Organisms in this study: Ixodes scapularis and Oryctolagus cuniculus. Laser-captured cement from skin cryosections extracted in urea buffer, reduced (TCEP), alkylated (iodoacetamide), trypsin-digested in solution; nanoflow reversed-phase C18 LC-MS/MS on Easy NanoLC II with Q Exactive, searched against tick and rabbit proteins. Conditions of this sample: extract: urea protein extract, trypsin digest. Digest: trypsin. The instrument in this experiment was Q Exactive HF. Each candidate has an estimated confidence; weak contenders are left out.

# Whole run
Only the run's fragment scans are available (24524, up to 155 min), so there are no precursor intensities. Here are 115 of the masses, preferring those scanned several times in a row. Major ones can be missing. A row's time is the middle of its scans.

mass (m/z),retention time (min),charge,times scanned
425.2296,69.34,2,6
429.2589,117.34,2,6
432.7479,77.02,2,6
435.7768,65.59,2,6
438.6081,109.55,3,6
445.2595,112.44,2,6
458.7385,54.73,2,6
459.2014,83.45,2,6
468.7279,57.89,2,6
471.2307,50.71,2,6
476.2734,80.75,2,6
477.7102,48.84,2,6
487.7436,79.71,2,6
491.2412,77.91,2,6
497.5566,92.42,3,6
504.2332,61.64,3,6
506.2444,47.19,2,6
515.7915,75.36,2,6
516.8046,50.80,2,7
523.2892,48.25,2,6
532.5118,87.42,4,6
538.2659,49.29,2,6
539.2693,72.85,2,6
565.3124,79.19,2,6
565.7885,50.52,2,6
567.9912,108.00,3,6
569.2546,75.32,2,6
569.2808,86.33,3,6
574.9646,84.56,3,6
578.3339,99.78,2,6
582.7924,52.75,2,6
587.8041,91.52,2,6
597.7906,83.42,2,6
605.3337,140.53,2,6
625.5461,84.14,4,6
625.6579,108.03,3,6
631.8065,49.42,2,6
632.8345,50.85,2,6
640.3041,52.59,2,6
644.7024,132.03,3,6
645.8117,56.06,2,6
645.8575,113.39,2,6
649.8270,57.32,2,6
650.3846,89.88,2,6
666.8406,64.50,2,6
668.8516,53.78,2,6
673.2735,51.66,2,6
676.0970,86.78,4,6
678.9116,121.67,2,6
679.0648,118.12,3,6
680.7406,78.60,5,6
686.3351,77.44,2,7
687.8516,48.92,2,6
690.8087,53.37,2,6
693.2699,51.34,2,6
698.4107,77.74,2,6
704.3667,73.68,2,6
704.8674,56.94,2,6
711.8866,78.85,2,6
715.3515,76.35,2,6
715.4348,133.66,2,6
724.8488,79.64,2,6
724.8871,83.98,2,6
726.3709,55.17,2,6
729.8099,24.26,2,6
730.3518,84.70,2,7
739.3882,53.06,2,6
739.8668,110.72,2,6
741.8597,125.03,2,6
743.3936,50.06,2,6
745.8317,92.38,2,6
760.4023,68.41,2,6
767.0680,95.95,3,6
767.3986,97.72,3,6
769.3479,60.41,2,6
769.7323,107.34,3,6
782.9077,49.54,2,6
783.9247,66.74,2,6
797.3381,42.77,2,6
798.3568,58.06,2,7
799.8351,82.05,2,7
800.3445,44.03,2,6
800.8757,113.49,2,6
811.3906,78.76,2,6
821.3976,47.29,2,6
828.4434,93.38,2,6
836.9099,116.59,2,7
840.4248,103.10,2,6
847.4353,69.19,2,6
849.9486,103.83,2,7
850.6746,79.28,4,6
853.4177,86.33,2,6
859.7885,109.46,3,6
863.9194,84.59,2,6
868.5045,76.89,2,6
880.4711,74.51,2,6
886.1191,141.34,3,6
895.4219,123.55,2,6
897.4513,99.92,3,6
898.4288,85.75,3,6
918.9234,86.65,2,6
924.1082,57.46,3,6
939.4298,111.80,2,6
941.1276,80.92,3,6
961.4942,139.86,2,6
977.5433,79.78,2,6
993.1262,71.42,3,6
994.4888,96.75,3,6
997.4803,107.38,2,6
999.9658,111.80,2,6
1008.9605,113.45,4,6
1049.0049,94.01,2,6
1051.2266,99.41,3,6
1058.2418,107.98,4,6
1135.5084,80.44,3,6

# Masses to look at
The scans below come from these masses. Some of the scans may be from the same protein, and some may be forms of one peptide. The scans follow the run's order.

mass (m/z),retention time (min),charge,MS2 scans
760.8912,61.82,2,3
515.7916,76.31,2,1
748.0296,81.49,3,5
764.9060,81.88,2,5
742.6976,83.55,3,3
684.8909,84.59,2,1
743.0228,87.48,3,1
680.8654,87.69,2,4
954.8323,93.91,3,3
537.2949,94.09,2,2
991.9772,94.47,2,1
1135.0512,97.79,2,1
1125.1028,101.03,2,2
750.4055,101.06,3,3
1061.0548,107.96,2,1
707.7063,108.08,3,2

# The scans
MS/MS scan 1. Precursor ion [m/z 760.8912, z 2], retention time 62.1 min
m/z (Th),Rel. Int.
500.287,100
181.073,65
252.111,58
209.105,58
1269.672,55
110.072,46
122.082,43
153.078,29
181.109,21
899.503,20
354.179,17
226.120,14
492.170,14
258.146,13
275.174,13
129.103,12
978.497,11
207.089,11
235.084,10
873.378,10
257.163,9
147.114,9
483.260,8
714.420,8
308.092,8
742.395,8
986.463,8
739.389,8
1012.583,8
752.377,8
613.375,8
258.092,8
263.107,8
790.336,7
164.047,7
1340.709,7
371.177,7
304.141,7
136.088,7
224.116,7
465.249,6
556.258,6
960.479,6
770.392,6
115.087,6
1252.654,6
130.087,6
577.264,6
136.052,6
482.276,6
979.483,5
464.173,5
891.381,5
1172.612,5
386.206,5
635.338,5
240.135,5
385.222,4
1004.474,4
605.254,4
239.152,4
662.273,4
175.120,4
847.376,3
Annotation: 147.114 y1 +K; 275.174 y2 +Q; 500.287 y4 +PQ; 613.375 y5 +L; 714.420 y6 +T; 899.503 y8 +GQ; 1012.583 y9 +L; 1172.612 y10 +C(cam); 1269.672 y11 +P; 635.338 y11++; 1340.709 y12 +A; 181.073 b1 +(carb)-H; 252.111 b2 +A; 129.103 y1-H2O; 130.087 y1-NH3; 257.163 y2-H2O; 258.146 y2-NH3; 385.222 y3-H2O; 386.206 y3-NH3; 482.276 y4-H2O; 483.260 y4-NH3; 1252.654 y11-NH3; 790.336 b7-NH3; 891.381 b8-NH3; 1004.474 b9-NH3; 153.078 a1; 224.116 a2; 752.377 parent-NH3++; 226.120 int. PQ; 258.092 int. PC(cam); 354.179 int. PQQ; 371.177 int. PC(cam)L; 556.258 int. PC(cam)LGQ; 110.072 immonium H
Top hit: (carb)-HAPC(cam)LGQTLPQQK, highly likely

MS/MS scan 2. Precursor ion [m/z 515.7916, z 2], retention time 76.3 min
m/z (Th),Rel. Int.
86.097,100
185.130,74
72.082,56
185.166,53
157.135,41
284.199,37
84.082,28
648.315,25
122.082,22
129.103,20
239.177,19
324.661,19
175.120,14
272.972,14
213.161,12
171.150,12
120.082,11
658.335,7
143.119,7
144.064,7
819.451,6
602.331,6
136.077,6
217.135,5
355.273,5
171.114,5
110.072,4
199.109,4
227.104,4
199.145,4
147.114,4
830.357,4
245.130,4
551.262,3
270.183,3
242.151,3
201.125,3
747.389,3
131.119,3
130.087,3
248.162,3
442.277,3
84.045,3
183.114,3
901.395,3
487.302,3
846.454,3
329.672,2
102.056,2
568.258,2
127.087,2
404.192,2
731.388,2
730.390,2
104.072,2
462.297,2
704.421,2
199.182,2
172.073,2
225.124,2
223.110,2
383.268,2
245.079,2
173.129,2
Annotation: 175.120 y1 +R; 404.192 y3 +ND; 551.262 y4 +F; 648.315 y5 +P; 324.661 y5++; 747.389 y6 +V; 846.454 y7 +V; 185.130 b2 +IA; 284.199 b3 +V; 383.268 b4 +V; 157.135 a2; 355.273 a4; 143.119 int. AV-CO; 171.114 int. AV; 171.150 int. VV-CO; 199.145 int. VV; 217.135 int. PF-CO; 245.130 int. PF; 270.183 int. AVV; 72.082 immonium V; 86.097 immonium L/I; 120.082 immonium F
Top hit: IAVVPFNDR, almost certain

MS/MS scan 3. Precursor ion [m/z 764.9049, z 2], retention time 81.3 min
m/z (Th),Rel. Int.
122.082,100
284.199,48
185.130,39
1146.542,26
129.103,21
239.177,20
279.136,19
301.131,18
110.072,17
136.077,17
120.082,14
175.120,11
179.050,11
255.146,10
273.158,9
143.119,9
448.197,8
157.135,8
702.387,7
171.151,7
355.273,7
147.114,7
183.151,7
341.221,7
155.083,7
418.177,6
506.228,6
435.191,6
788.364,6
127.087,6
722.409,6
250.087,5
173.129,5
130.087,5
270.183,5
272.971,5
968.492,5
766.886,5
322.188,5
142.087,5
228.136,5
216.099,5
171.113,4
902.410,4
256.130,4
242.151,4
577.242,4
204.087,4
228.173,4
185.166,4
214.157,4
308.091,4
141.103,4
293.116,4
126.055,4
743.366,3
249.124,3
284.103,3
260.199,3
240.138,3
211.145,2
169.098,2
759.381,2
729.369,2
Relative to scan 2, this peptide measures about 498.23 Da heavier. Recurring here: scan 2's b2 and b3. Moved by the same mass: that scan's y3 to 902.410 (y8 here), y5 to 1146.542 (y10 here).
Annotation: 179.050 y1 +C(cam); 250.087 y2 +A; 418.177 y4 +PA; 788.364 y7 +DRV; 902.410 y8 +N; 1146.542 y10 +PF; 185.130 b2 +IA; 284.199 b3 +V; 157.135 a2; 240.138 int. PAA; 270.183 int. AVV; 729.369 int. PFNDRV; 120.082 immonium F
Top hit: IAVVPFNDRVPAAC(cam), almost certain

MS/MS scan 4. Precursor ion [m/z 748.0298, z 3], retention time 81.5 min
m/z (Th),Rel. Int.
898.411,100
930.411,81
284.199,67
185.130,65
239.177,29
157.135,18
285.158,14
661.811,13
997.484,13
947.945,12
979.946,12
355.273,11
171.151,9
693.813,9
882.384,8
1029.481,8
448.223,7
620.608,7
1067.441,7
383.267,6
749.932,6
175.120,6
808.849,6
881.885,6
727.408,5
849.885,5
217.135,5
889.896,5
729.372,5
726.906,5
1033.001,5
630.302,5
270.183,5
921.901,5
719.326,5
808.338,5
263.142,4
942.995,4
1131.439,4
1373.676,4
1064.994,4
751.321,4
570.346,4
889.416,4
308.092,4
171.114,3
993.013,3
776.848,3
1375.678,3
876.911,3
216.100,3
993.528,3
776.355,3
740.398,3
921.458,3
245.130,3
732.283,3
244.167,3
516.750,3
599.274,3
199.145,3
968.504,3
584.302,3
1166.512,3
Compared with scan 3, the neutral mass is about 713.27 Da heavier. The peaks in common include that scan's b2 and b3. Shifted by that mass: scan 3's y4 to 1131.439 (y9 here).
Annotation: 175.120 y1 +R; 732.283 y5; 1131.439 y9; 693.813 y11++ +RV; 751.321 y12++ +D; 808.338 y13++ +N; 881.885 y14++ +F; 930.411 y15++ +P; 979.946 y16++ +V; 1029.481 y17++ +V; 1064.994 y18++ +A; 185.130 b2 +IA; 284.199 b3 +V; 383.267 b4 +V; 245.130 y2-NH3; 1067.441 y9-CH4SO; 1166.512 y10-CH4SO; 661.811 y11-CH4SO++; 719.326 y12-CH4SO++; 849.885 y14-CH4SO++; 898.411 y15-CH4SO++; 921.901 y15-NH3++; 947.945 y16-CH4SO++; 997.484 y17-CH4SO++; 1033.001 y18-CH4SO++; 157.135 a2; 355.273 a4; 171.114 int. AV; 171.151 int. VV-CO; 199.145 int. VV; 270.183 int. AVV; 630.302 int. PFNDR; 729.372 int. PFNDRV; 882.384 y14++ isotope
Top hit: IAVVPFNDRVPAAC(cam)C(cam)M(ox)YSR, almost certain

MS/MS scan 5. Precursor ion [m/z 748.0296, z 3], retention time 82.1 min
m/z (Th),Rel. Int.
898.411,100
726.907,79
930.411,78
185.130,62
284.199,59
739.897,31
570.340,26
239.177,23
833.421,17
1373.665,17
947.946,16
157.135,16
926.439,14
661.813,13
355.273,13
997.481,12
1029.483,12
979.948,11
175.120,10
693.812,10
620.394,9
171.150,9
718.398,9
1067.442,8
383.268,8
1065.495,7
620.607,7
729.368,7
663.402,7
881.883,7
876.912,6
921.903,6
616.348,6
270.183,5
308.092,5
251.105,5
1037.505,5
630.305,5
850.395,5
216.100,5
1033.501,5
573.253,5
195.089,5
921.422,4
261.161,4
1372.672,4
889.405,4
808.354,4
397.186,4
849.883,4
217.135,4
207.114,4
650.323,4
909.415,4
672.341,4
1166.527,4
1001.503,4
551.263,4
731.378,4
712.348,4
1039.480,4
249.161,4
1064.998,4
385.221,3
Same precursor as scan 4. The peaks in common include scan 4's y1, y11++, y13++, y14++, y15++, y16++, y17++ and y18++.
Annotation: 175.120 y1 +R; 693.812 y11++; 808.354 y13++ +ND; 881.883 y14++ +F; 930.411 y15++ +P; 979.948 y16++ +V; 1029.483 y17++ +V; 1064.998 y18++ +A; 185.130 b2 +IA; 284.199 b3 +V; 383.268 b4 +V; 1067.442 y9-CH4SO; 661.813 y11-CH4SO++; 849.883 y14-CH4SO++; 898.411 y15-CH4SO++; 921.903 y15-NH3++; 947.946 y16-CH4SO++; 997.481 y17-CH4SO++; 157.135 a2; 355.273 a4; 270.183 int. AVV; 630.305 int. PFNDR; 1065.495 y18++ isotope
Top hit: IAVVPFNDRVPAAC(cam)C(cam)M(ox)YSR, almost certain

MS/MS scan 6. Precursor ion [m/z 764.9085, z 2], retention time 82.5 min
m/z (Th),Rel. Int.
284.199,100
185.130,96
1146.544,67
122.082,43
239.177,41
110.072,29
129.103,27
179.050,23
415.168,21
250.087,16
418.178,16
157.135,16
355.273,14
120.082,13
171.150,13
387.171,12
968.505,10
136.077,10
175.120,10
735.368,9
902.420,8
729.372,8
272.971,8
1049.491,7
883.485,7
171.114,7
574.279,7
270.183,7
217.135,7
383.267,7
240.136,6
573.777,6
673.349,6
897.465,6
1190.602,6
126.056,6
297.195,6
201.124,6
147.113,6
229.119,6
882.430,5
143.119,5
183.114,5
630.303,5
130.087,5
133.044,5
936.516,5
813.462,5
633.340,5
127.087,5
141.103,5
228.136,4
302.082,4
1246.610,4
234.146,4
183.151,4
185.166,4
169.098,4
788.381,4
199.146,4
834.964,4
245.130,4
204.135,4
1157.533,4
The same precursor as scan 3. Shared peaks include scan 3's b2, b3, y1, y2, y4, y7, y8 and y10.
Annotation: 179.050 y1 +C(cam); 250.087 y2 +A; 418.178 y4 +PA; 673.349 y6 +RV; 788.381 y7 +D; 902.420 y8 +N; 1049.491 y9 +F; 1146.544 y10 +P; 573.777 y10++; 185.130 b2 +IA; 284.199 b3 +V; 383.267 b4 +V; 157.135 a2; 355.273 a4; 141.103 int. PA-CO; 143.119 int. AV-CO; 169.098 int. PA; 171.114 int. AV; 171.150 int. VV-CO; 199.146 int. VV; 217.135 int. PF-CO; 240.136 int. PAA; 245.130 int. PF; 270.183 int. AVV; 630.303 int. PFNDR; 729.372 int. PFNDRV; 120.082 immonium F; 133.044 immonium C(cam); 574.279 y10++ isotope
Top hit: IAVVPFNDRVPAAC(cam), almost certain

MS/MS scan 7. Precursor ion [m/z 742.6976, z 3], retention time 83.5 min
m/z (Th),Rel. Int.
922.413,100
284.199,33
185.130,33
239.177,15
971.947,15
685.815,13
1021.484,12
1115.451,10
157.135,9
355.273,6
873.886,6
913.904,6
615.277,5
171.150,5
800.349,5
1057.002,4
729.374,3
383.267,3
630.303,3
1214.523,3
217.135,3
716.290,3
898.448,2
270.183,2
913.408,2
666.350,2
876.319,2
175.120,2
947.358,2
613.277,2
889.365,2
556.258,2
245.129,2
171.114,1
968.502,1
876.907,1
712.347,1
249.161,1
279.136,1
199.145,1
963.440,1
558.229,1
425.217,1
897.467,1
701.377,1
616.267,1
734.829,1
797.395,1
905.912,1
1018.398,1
Relative to scan 5, this peptide measures about 16.00 Da lighter. Recurring here: scan 5's b2, b3, b4 and y1. Shifted by that mass, divided by the ion's charge: that scan's y11++ to 685.815, y13++ to 800.349, y14++ to 873.886, y15++ to 922.413, y16++ to 971.947.
Annotation: 175.120 y1 +R; 425.217 y3 +YS; 556.258 y4 +M; 716.290 y5 +C(cam); 876.319 y6 +C(cam); 947.358 y7 +A; 1018.398 y8 +A; 1115.451 y9 +P; 558.229 y9++; 1214.523 y10 +V; 685.815 y11++ +R; 800.349 y13++ +ND; 873.886 y14++ +F; 922.413 y15++ +P; 971.947 y16++ +V; 1021.484 y17++ +V; 1057.002 y18++ +A; 185.130 b2 +IA; 284.199 b3 +V; 383.267 b4 +V; 245.129 y2-NH3; 913.408 y15-H2O++; 913.904 y15-NH3++; 963.440 y16-NH3++; 157.135 a2; 355.273 a4; 171.114 int. AV; 171.150 int. VV-CO; 199.145 int. VV; 270.183 int. AVV; 630.303 int. PFNDR; 729.374 int. PFNDRV
Top hit: IAVVPFNDRVPAAC(cam)C(cam)MYSR, almost certain

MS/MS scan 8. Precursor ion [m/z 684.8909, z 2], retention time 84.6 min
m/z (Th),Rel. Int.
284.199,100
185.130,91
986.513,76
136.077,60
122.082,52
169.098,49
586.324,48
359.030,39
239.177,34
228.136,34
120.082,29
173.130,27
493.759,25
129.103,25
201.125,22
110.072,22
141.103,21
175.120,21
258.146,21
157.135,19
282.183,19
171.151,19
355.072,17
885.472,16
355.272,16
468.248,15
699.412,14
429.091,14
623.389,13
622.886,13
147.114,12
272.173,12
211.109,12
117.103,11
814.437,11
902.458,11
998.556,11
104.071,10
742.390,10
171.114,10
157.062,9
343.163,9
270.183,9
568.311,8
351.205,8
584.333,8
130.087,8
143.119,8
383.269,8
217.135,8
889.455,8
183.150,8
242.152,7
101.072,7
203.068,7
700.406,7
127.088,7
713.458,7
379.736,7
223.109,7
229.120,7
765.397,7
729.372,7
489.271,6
Against scan 3, this peptide measures about 160.03 Da lighter. Shared peaks include that scan's b2 and b3. Shifted by that mass: scan 3's y4 to 258.146 (y3 here), y8 to 742.390 (y7 here), y10 to 986.513 (y9 here).
Annotation: 258.146 y3 +PAA; 742.390 y7; 889.455 y8 +F; 986.513 y9 +P; 493.759 y9++; 185.130 b2 +IA; 284.199 b3 +V; 383.269 b4 +V; 157.135 a2; 355.272 a4; 270.183 int. AVV; 729.372 int. PFNDRV; 120.082 immonium F
Top hit: IAVVPFNDRVPAA, almost certain

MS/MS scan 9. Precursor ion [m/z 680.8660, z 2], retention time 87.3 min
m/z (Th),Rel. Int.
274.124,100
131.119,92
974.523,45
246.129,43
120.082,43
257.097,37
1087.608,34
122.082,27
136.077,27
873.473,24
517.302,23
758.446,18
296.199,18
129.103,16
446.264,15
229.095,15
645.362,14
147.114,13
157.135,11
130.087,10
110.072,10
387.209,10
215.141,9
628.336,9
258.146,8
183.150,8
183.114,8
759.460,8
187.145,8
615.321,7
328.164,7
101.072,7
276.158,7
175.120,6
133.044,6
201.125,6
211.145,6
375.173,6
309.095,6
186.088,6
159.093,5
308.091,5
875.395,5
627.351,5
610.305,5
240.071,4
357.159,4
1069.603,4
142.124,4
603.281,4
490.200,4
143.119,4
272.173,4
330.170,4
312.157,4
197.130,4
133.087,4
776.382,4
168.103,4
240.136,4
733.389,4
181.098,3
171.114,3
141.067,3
Annotation: 147.114 y1 +K; 276.158 y2 +E; 446.264 y4 +GL; 517.302 y5 +A; 645.362 y6 +Q; 758.446 y7 +I; 873.473 y8 +D; 974.523 y9 +T; 1087.608 y10 +L; 274.124 b2 +LC(cam); 387.209 b3 +L; 603.281 b5 +TD; 129.103 y1-H2O; 130.087 y1-NH3; 258.146 y2-H2O; 627.351 y6-H2O; 628.336 y6-NH3; 1069.603 y10-H2O; 615.321 y11-H2O++; 246.129 a2; 143.119 int. GL-CO; 171.114 int. GL; 187.145 int. LT-CO; 197.130 int. LT-H2O; 215.141 int. LT; 312.157 int. LTD-H2O; 330.170 int. LTD; 357.159 int. C(cam)LT-H2O; 375.173 int. C(cam)LT; 490.200 int. C(cam)LTD; 101.072 immonium Q; 133.044 immonium C(cam)
Top hit: LC(cam)LTDIQAGLEK, almost certain

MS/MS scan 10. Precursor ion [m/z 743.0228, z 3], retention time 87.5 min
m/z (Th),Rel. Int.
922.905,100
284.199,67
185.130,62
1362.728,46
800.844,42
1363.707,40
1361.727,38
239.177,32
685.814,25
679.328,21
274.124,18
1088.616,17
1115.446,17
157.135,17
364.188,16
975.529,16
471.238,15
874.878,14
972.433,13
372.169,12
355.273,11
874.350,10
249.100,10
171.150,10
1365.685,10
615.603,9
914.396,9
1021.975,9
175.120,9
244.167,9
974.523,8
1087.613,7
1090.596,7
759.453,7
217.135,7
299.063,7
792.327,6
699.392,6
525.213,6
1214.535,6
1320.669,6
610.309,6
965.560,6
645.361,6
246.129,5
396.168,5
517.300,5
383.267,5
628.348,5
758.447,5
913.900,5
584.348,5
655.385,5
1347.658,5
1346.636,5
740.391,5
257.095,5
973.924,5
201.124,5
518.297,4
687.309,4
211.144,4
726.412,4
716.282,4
Against scan 7, the neutral mass is about 0.98 Da heavier. The peaks in common include scan 7's b2, b3, b4, y1, y5, y9 and y11++. Moved by the same mass, divided by the ion's charge: that scan's y13++ to 800.844, y15++ to 922.905, y16++ to 972.433, y17++ to 1021.975.
Annotation: 175.120 y1 +R; 716.282 y5; 1115.446 y9; 685.814 y11++ +RV; 800.844 y13++ +N(deam)D; 922.905 y15++ +PF; 972.433 y16++ +V; 1021.975 y17++ +V; 185.130 b2 +IA; 284.199 b3 +V; 383.267 b4 +V; 792.327 y13-NH3++; 913.900 y15-H2O++; 914.396 y15-NH3++; 157.135 a2; 355.273 a4
Top hit: IAVVPFN(deam)DRVPAAC(cam)C(cam)MYSR, highly likely

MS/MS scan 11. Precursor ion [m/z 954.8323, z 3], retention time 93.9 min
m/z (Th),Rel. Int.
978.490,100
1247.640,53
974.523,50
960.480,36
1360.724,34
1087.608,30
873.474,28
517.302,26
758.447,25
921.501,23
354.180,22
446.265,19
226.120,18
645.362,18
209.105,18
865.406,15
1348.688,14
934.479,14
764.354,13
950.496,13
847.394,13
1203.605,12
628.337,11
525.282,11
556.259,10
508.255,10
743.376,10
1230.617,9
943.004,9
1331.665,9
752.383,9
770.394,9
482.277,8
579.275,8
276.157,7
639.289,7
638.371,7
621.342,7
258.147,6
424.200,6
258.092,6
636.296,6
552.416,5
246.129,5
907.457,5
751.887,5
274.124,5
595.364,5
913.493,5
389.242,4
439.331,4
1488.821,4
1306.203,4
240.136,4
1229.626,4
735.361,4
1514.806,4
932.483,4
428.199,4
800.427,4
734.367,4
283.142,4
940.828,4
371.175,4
Against scan 9, this peptide measures about 1501.76 Da heavier. The peaks in common include that scan's y2, y4, y5, y6, y7, y8, y9 and y10.
Annotation: 276.157 y2 +EK; 389.242 y3 +L; 446.265 y4 +G; 517.302 y5 +A; 645.362 y6 +Q; 758.447 y7 +I; 873.474 y8 +D; 974.523 y9 +T; 1087.608 y10 +L; 1247.640 y11 +C(cam); 1360.724 y12 +L; 943.004 y16++; 209.105 b2 +HA; 579.275 b5 +PC(cam)L; 636.296 b6 +G; 764.354 b7 +Q; 865.406 b8 +T; 978.490 b9 +L; 1203.605 b11 +PQ; 1331.665 b12 +Q; 751.887 b13++ +K(carb); 258.147 y2-H2O; 628.337 y6-NH3; 1229.626 y11-H2O; 1230.617 y11-NH3; 1514.806 y13-NH3; 847.394 b8-H2O; 424.200 b8-H2O++; 960.480 b9-H2O; 743.376 b13-NH3++; 950.496 a9; 226.120 int. PQ; 246.129 int. C(cam)L-CO; 258.092 int. PC(cam); 274.124 int. C(cam)L; 354.180 int. PQQ; 371.175 int. PC(cam)L; 428.199 int. PC(cam)LG; 525.282 int. PQQK(carb); 556.259 int. PC(cam)LGQ; 638.371 int. PQQK(carb)L; 752.383 b13++ isotope
Top hit: HAPC(cam)LGQTLPQQK(carb)LC(cam)LTDIQAGLEK, highly likely

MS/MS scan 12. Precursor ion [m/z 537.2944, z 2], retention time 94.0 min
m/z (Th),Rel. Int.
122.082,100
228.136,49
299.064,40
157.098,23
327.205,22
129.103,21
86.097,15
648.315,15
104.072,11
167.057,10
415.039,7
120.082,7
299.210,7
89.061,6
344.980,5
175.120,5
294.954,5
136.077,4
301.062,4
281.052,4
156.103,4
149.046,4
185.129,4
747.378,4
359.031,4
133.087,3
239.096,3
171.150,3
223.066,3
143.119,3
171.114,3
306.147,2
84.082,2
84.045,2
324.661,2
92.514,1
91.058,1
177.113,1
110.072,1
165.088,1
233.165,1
Against scan 2, this peptide measures about 43.01 Da heavier. Recurring here: scan 2's y1, y5, y5++ and y6. Shifted by that mass: scan 2's b2 to 228.136, b3 to 327.205.
Annotation: 175.120 y1 +R; 648.315 y5; 324.661 y5++; 747.378 y6 +V; 157.098 b1 +(carb)-I; 228.136 b2 +A; 327.205 b3 +V; 129.103 a1; 299.210 a3; 143.119 int. AV-CO; 171.114 int. AV; 86.097 immonium L/I; 120.082 immonium F
Top hit: (carb)-IAVVPFNDR, highly likely

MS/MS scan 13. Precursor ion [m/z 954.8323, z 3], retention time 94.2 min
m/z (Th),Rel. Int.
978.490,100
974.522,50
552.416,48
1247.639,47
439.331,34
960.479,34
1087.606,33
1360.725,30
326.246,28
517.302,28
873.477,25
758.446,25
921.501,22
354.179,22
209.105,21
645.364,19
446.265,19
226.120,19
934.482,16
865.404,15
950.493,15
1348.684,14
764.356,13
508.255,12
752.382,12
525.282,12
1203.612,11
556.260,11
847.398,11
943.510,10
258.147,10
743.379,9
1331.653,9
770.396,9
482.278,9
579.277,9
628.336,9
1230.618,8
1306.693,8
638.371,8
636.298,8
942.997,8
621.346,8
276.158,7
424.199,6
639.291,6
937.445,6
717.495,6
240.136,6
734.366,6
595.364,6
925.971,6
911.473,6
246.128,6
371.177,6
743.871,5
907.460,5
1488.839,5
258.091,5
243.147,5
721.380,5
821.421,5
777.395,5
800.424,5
Same precursor as scan 11 and at about the same time. Recurring here: scan 11's y6, y7, y8, y9, y10, y11, y12 and y16++.
Annotation: 276.158 y2 +EK; 446.265 y4 +GL; 517.302 y5 +A; 645.364 y6 +Q; 758.446 y7 +I; 873.477 y8 +D; 974.522 y9 +T; 1087.606 y10 +L; 1247.639 y11 +C(cam); 1360.725 y12 +L; 942.997 y16++; 209.105 b2 +HA; 579.277 b5 +PC(cam)L; 636.298 b6 +G; 764.356 b7 +Q; 865.404 b8 +T; 978.490 b9 +L; 1203.612 b11 +PQ; 1331.653 b12 +Q; 258.147 y2-H2O; 628.336 y6-NH3; 1230.618 y11-NH3; 934.482 y16-NH3++; 847.398 b8-H2O; 424.199 b8-H2O++; 960.479 b9-H2O; 743.379 b13-NH3++; 950.493 a9; 226.120 int. PQ; 258.091 int. PC(cam); 354.179 int. PQQ; 371.177 int. PC(cam)L; 525.282 int. PQQK(carb); 556.260 int. PC(cam)LGQ; 638.371 int. PQQK(carb)L
Top hit: HAPC(cam)LGQTLPQQK(carb)LC(cam)LTDIQAGLEK, highly likely

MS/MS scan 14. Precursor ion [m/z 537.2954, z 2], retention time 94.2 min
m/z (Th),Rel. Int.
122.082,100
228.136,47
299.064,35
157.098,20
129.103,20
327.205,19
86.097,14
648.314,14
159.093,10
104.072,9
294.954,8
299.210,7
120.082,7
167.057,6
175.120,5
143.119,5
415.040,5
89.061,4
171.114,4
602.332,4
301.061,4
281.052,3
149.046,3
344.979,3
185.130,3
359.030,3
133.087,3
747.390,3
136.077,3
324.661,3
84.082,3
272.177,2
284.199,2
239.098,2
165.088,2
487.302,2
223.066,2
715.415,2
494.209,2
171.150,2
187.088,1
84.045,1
Same precursor as scan 12 and at about the same time. Recurring here: scan 12's b1, b2, b3, y1, y5, y5++ and y6.
Annotation: 175.120 y1 +R; 648.314 y5; 324.661 y5++; 747.390 y6 +V; 157.098 b1 +(carb)-I; 228.136 b2 +A; 327.205 b3 +V; 129.103 a1; 299.210 a3; 86.097 immonium L/I; 120.082 immonium F
Top hit: (carb)-IAVVPFNDR, highly likely

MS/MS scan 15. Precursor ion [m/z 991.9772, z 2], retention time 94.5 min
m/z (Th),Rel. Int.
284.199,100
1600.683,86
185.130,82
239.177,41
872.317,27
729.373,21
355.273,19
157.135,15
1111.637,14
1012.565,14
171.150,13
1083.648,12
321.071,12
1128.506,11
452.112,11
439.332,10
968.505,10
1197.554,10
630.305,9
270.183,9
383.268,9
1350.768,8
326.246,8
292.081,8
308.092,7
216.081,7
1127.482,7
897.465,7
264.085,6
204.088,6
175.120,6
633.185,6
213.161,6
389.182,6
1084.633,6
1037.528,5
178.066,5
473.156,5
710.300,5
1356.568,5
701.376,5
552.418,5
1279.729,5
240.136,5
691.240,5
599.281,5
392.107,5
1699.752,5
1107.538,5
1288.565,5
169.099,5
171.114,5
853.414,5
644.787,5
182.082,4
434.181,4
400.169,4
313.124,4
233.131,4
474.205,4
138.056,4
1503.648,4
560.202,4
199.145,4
Compared with scan 7, this peptide measures about 243.13 Da lighter. Shared peaks include that scan's b2, b3 and b4. Shifted by that mass: that scan's y3 to 182.082 (y1 here), y4 to 313.124 (y2 here), y5 to 473.156 (y3 here), y6 to 633.185 (y4 here), y9 to 872.317 (y7 here).
Annotation: 182.082 y1 +Y; 313.124 y2 +M; 473.156 y3 +C(cam); 633.185 y4 +C(cam); 872.317 y7 +PAA; 1127.482 y9 +RV; 1356.568 y11 +ND; 1600.683 y13 +PF; 1699.752 y14 +V; 185.130 b2 +IA; 284.199 b3 +V; 383.268 b4 +V; 1012.565 b9; 1111.637 b10 +V; 1279.729 b12 +PA; 1350.768 b13 +A; 157.135 a2; 355.273 a4; 169.099 int. PA; 171.114 int. AV; 171.150 int. VV-CO; 199.145 int. VV; 240.136 int. PAA; 264.085 int. C(cam)M-CO; 270.183 int. AVV; 292.081 int. C(cam)M; 321.071 int. C(cam)C(cam); 392.107 int. AC(cam)C(cam); 400.169 int. PAAC(cam); 452.112 int. C(cam)C(cam)M; 474.205 int. PFND; 560.202 int. PAAC(cam)C(cam); 630.305 int. PFNDR; 691.240 int. PAAC(cam)C(cam)M; 729.373 int. PFNDRV
Top hit: IAVVPFNDRVPAAC(cam)C(cam)MY, almost certain

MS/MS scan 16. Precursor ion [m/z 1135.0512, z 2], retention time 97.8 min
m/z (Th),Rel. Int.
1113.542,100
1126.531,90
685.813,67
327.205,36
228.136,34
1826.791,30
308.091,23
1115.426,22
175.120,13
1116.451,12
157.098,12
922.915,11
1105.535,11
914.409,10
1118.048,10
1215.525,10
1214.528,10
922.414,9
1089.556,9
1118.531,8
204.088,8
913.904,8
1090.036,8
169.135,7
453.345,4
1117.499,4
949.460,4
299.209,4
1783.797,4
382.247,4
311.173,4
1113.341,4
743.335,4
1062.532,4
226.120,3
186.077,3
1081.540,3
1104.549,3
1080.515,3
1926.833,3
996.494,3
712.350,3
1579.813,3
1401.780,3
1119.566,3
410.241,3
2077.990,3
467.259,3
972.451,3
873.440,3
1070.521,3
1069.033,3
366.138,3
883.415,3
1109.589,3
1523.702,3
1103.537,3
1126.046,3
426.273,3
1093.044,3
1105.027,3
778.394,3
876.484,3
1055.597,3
Against scan 7, this peptide measures about 43.02 Da heavier. Recurring here: that scan's y1, y10, y11++ and y15++. Shifted by that mass: that scan's b4 to 426.273.
Annotation: 175.120 y1 +R; 1214.528 y10; 685.813 y11++ +R; 743.335 y12++ +D; 922.414 y15++ +PFN; 157.098 b1 +(carb)-I; 228.136 b2 +A; 327.205 b3 +V; 426.273 b4 +V; 1826.791 y15-NH3; 913.904 y15-NH3++; 299.209 a3; 1126.046 parent-H2O++; 1126.531 parent-NH3++; 914.409 y15-NH3++ isotope; 922.915 y15++ isotope; 1215.525 y10 isotope
Top hit: (carb)-IAVVPFNDRVPAAC(cam)C(cam)MYSR, highly likely

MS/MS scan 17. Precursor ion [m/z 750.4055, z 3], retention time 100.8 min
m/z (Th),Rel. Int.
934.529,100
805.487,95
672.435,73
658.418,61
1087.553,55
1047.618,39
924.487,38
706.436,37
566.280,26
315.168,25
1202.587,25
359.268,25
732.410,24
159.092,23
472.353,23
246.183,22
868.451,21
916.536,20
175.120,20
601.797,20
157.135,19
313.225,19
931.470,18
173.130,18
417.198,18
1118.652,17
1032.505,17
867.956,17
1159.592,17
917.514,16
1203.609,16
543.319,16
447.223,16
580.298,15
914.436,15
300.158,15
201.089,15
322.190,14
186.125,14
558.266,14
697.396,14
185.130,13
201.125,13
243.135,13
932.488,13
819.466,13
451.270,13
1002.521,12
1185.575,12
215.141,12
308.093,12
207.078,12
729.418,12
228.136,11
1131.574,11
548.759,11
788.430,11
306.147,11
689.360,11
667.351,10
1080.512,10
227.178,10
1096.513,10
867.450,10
Annotation: 246.183 y2 +VK; 359.268 y3 +L; 472.353 y4 +I; 658.418 y6 +GE; 805.487 y7 +F; 934.529 y8 +E; 1047.618 y9 +I; 1118.652 y10 +A; 313.225 b3 +KAI; 543.319 b5 +TE; 931.470 b8 +K(carb)C(cam)G; 566.280 b10++ +AE; 1202.587 b11 +A; 601.797 b11++; 697.396 b6-NH3; 1185.575 b11-NH3; 157.135 int. AI-CO; 185.130 int. AI; 201.089 int. AE; 215.141 int. IT; 227.178 int. IL; 243.135 int. IE; 300.158 int. GEI; 447.223 int. IEFG
Top hit: KAITEK(carb)C(cam)GAEAIEFGEILVK, highly likely

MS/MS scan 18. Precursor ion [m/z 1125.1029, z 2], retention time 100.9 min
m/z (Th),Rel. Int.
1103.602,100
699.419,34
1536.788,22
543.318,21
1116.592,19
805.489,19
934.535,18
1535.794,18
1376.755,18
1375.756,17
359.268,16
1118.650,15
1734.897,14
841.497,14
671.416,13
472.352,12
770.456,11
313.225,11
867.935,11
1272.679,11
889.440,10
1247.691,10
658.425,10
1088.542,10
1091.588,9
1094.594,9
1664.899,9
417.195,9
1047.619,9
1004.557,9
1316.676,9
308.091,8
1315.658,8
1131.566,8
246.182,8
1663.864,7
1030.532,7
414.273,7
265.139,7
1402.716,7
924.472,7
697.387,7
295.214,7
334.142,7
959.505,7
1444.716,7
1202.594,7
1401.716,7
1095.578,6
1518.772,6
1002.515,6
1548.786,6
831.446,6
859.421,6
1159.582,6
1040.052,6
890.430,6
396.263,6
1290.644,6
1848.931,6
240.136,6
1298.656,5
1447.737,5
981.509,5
The same neutral mass as scan 17, at another charge and at about the same time. Shared peaks include scan 17's y2, y3, y4, y6, y7, y8, y9 and y10.
Annotation: 246.182 y2 +VK; 359.268 y3 +L; 472.352 y4 +I; 658.425 y6 +GE; 805.489 y7 +F; 934.535 y8 +E; 1047.619 y9 +I; 1118.650 y10 +A; 1247.691 y11 +E; 1375.756 y13 +GA; 1535.794 y14 +C(cam); 313.225 b3 +KAI; 414.273 b4 +T; 543.318 b5 +E; 1002.515 b9; 1131.566 b10 +E; 1202.594 b11 +A; 1315.658 b12 +I; 1444.716 b13 +E; 889.440 b16++ +FGE; 1518.772 y14-NH3; 295.214 b3-H2O; 396.263 b4-H2O; 697.387 b6-NH3; 1298.656 b12-NH3; 1116.592 parent-NH3++; 334.142 int. EFG; 1376.755 y13 isotope; 1536.788 y14 isotope
Top hit: KAITEK(carb)C(cam)GAEAIEFGEILVK, highly likely

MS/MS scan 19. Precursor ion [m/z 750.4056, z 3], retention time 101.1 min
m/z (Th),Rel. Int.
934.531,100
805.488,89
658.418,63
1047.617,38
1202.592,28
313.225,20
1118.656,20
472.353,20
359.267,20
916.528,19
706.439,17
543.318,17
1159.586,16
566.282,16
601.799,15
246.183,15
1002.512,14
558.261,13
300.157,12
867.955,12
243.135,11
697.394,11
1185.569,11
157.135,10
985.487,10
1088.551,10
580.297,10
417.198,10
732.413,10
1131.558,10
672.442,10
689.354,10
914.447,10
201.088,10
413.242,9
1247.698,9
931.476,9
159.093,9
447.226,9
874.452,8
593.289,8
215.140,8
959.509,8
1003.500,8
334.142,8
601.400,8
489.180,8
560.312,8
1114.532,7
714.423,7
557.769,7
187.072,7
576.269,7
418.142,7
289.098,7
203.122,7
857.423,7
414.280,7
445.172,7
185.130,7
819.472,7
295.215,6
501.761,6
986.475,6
Same precursor as scan 17 and at about the same time. The peaks in common include that scan's y2, y3, y4, y6, y7, y8, y9 and y10.
Annotation: 246.183 y2 +VK; 359.267 y3 +L; 472.353 y4 +I; 601.400 y5 +E; 658.418 y6 +G; 805.488 y7 +F; 934.531 y8 +E; 1047.617 y9 +I; 1118.656 y10 +A; 1247.698 y11 +E; 313.225 b3 +KAI; 543.318 b5 +TE; 714.423 b6 +K(carb); 874.452 b7 +C(cam); 931.476 b8 +G; 1002.512 b9 +A; 501.761 b9++; 1131.558 b10 +E; 566.282 b10++; 1202.592 b11 +A; 601.799 b11++; 916.528 y8-H2O; 295.215 b3-H2O; 697.394 b6-NH3; 857.423 b7-NH3; 914.447 b8-NH3; 985.487 b9-NH3; 1114.532 b10-NH3; 557.769 b10-NH3++; 1185.569 b11-NH3; 593.289 b11-NH3++; 157.135 int. AI-CO; 185.130 int. AI; 187.072 int. GE; 201.088 int. AE; 215.140 int. IT; 243.135 int. IE; 289.098 int. C(cam)GA; 300.157 int. GEI; 334.142 int. EFG; 413.242 int. GEIL; 418.142 int. C(cam)GAE; 447.226 int. IEFG
Top hit: KAITEK(carb)C(cam)GAEAIEFGEILVK, highly likely

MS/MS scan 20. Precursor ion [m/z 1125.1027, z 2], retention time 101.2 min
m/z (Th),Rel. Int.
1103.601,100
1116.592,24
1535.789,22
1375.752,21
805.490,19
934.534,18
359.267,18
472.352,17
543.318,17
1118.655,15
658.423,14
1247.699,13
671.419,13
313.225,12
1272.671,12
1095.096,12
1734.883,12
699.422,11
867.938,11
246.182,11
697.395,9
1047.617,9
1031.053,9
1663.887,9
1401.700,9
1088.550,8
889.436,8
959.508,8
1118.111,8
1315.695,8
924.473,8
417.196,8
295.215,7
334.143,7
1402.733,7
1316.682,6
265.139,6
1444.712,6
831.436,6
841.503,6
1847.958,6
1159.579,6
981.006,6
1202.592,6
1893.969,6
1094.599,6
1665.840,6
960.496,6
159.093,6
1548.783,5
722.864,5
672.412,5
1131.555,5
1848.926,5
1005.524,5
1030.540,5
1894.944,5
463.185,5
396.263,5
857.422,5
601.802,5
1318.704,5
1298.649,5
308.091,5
The same precursor as scan 18 and at about the same time. The peaks in common include that scan's y6, y7, y8, y9, y10, y11, y13 and y14.
Annotation: 246.182 y2 +VK; 359.267 y3 +L; 472.352 y4 +I; 658.423 y6 +GE; 805.490 y7 +F; 934.534 y8 +E; 1047.617 y9 +I; 1118.655 y10 +A; 1247.699 y11 +E; 1375.752 y13 +GA; 1535.789 y14 +C(cam); 313.225 b3 +KAI; 543.318 b5 +TE; 1131.555 b10; 1202.592 b11 +A; 601.802 b11++; 1315.695 b12 +I; 1444.712 b13 +E; 722.864 b13++; 889.436 b16++ +FGE; 295.215 b3-H2O; 396.263 b4-H2O; 697.395 b6-NH3; 857.422 b7-NH3; 1298.649 b12-NH3; 1116.592 parent-NH3++; 334.143 int. EFG; 463.185 int. EFGE
Top hit: KAITEK(carb)C(cam)GAEAIEFGEILVK, more likely than not

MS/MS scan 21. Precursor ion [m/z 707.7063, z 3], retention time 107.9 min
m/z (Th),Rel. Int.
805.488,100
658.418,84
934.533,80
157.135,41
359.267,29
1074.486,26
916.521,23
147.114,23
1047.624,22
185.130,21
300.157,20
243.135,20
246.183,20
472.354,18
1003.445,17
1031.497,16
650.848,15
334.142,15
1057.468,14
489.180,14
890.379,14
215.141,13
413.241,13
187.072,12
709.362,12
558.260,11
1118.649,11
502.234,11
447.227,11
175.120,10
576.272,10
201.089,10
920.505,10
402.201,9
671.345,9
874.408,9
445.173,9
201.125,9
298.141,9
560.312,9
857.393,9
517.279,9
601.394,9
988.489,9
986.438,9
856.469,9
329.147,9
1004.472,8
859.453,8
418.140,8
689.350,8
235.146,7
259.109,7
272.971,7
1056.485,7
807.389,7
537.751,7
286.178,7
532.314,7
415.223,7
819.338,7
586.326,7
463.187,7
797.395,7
Compared with scan 18, this peptide measures about 128.09 Da lighter. Recurring here: that scan's y2, y3, y4, y6, y7, y8, y9 and y10. Shifted by that mass: that scan's b3 to 185.130 (b2 here), b4 to 286.178 (b3 here), b5 to 415.223 (b4 here), b9 to 874.408 (b8 here), b11 to 1074.486 (b10 here).
Annotation: 147.114 y1 +K; 246.183 y2 +V; 359.267 y3 +L; 472.354 y4 +I; 601.394 y5 +E; 658.418 y6 +G; 805.488 y7 +F; 934.533 y8 +E; 1047.624 y9 +I; 1118.649 y10 +A; 185.130 b2 +AI; 286.178 b3 +T; 415.223 b4 +E; 586.326 b5 +K(carb); 874.408 b8 +C(cam)GA; 1003.445 b9 +E; 502.234 b9++; 1074.486 b10 +A; 537.751 b10++; 916.521 y8-H2O; 857.393 b8-NH3; 986.438 b9-NH3; 1056.485 b10-H2O; 1057.468 b10-NH3; 157.135 a2; 187.072 int. GE; 201.089 int. AE; 215.141 int. IT; 243.135 int. IE; 300.157 int. GEI; 329.147 int. GAEA; 334.142 int. EFG; 402.201 int. TEK(carb); 413.241 int. GEIL; 418.140 int. C(cam)GAE; 447.227 int. IEFG; 463.187 int. EFGE
Top hit: AITEK(carb)C(cam)GAEAIEFGEILVK, highly likely

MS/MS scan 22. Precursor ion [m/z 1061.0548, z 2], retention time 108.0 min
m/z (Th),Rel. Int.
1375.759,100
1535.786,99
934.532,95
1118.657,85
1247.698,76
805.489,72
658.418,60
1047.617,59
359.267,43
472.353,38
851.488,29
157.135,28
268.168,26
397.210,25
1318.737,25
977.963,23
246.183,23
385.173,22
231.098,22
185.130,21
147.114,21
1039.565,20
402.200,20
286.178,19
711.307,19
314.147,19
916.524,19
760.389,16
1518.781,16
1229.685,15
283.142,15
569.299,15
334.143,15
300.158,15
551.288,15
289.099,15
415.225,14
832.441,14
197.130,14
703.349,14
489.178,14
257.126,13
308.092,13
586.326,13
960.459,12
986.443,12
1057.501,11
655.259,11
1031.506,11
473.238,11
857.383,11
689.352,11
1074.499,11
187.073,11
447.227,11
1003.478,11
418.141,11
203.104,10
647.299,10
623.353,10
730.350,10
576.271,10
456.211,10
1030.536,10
Same neutral mass as scan 21, in a different charge state and at about the same time. Recurring here: that scan's y2, y3, y4, y6, y7, y8, y9 and y10.
Annotation: 147.114 y1 +K; 246.183 y2 +V; 359.267 y3 +L; 472.353 y4 +I; 658.418 y6 +GE; 805.489 y7 +F; 934.532 y8 +E; 1047.617 y9 +I; 1118.657 y10 +A; 1247.698 y11 +E; 1318.737 y12 +A; 1375.759 y13 +G; 1535.786 y14 +C(cam); 185.130 b2 +AI; 286.178 b3 +T; 415.225 b4 +E; 586.326 b5 +K(carb); 1074.499 b10; 916.524 y8-H2O; 1229.685 y11-H2O; 268.168 b3-H2O; 397.210 b4-H2O; 569.299 b5-NH3; 857.383 b8-NH3; 986.443 b9-NH3; 157.135 a2; 187.073 int. GE; 203.104 int. TE-CO; 231.098 int. TE; 289.099 int. C(cam)GA; 300.158 int. GEI; 334.143 int. EFG; 402.200 int. TEK(carb); 418.141 int. C(cam)GAE; 447.227 int. IEFG
Top hit: AITEK(carb)C(cam)GAEAIEFGEILVK, highly likely

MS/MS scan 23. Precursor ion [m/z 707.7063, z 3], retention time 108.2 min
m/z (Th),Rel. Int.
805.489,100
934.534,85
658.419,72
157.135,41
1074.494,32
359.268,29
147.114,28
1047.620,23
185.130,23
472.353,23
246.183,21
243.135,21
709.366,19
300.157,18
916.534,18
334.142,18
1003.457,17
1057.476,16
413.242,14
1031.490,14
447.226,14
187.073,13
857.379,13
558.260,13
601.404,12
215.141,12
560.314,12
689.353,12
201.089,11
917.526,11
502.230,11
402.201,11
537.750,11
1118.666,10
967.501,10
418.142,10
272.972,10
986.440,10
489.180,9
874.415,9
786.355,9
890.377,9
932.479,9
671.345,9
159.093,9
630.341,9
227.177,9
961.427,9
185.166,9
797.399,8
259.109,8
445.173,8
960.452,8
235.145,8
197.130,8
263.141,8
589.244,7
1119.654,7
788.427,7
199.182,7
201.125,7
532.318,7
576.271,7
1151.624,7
Same precursor as scan 21 and at about the same time. Recurring here: that scan's y1, y2, y3, y4, y6, y7, y8 and y9.
Annotation: 147.114 y1 +K; 246.183 y2 +V; 359.268 y3 +L; 472.353 y4 +I; 658.419 y6 +GE; 805.489 y7 +F; 934.534 y8 +E; 1047.620 y9 +I; 185.130 b2 +AI; 874.415 b8; 1003.457 b9 +E; 502.230 b9++; 1074.494 b10 +A; 537.750 b10++; 786.355 b7-NH3; 986.440 b9-NH3; 1057.476 b10-NH3; 157.135 a2; 187.073 int. GE; 197.130 int. IT-H2O; 199.182 int. IL-CO; 201.089 int. AE; 215.141 int. IT; 227.177 int. IL; 243.135 int. IE; 300.157 int. GEI; 334.142 int. EFG; 402.201 int. TEK(carb); 413.242 int. GEIL; 418.142 int. C(cam)GAE; 447.226 int. IEFG
Top hit: AITEK(carb)C(cam)GAEAIEFGEILVK, more likely than not or (carb)-AITEKC(cam)GAEAIEFGEILVK, less likely

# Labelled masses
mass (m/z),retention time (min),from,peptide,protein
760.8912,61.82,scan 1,(carb)-HAPC(cam)LGQTLPQQK,Putative salivary protein (Q4PN05)
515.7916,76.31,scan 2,IAVVPFNDR,Putative salivary protein (Q4PN05)
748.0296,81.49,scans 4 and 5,IAVVPFNDRVPAAC(cam)C(cam)M(ox)YSR,Putative salivary protein (Q4PN05)
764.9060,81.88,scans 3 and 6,IAVVPFNDRVPAAC(cam),Putative salivary protein (Q4PN05)
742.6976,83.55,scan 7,IAVVPFNDRVPAAC(cam)C(cam)MYSR,Putative salivary protein (Q4PN05)
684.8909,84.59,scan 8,IAVVPFNDRVPAA,Putative salivary protein (Q4PN05)
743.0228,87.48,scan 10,IAVVPFN(deam)DRVPAAC(cam)C(cam)MYSR,Putative salivary protein (Q4PN05)
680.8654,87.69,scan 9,LC(cam)LTDIQAGLEK,Putative salivary protein (Q4PN05)
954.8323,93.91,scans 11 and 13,HAPC(cam)LGQTLPQQK(carb)LC(cam)LTDIQAGLEK,Putative salivary protein (Q4PN05)
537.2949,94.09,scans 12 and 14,(carb)-IAVVPFNDR,Putative salivary protein (Q4PN05)
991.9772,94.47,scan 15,IAVVPFNDRVPAAC(cam)C(cam)MY,Putative salivary protein (Q4PN05)
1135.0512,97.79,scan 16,(carb)-IAVVPFNDRVPAAC(cam)C(cam)MYSR,Putative salivary protein (Q4PN05)
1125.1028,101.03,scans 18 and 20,KAITEK(carb)C(cam)GAEAIEFGEILVK,Putative salivary protein (Q4PN05)
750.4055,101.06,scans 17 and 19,KAITEK(carb)C(cam)GAEAIEFGEILVK,Putative salivary protein (Q4PN05)
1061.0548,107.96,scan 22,AITEK(carb)C(cam)GAEAIEFGEILVK,Putative salivary protein (Q4PN05)
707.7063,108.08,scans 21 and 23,AITEK(carb)C(cam)GAEAIEFGEILVK,Putative salivary protein (Q4PN05)

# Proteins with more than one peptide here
- Scans 1, 2, 3, 4, 5, 6, 7, 8, 9, 10, 11, 12, 13, 14, 15, 16, 17, 18, 19, 21 and 22: 10 peptides of Putative salivary protein (8037993, Q4PN05). These scans cover residues 110-153 and 160-179 of its 229 residues. Scans 20 and 23 may belong here too.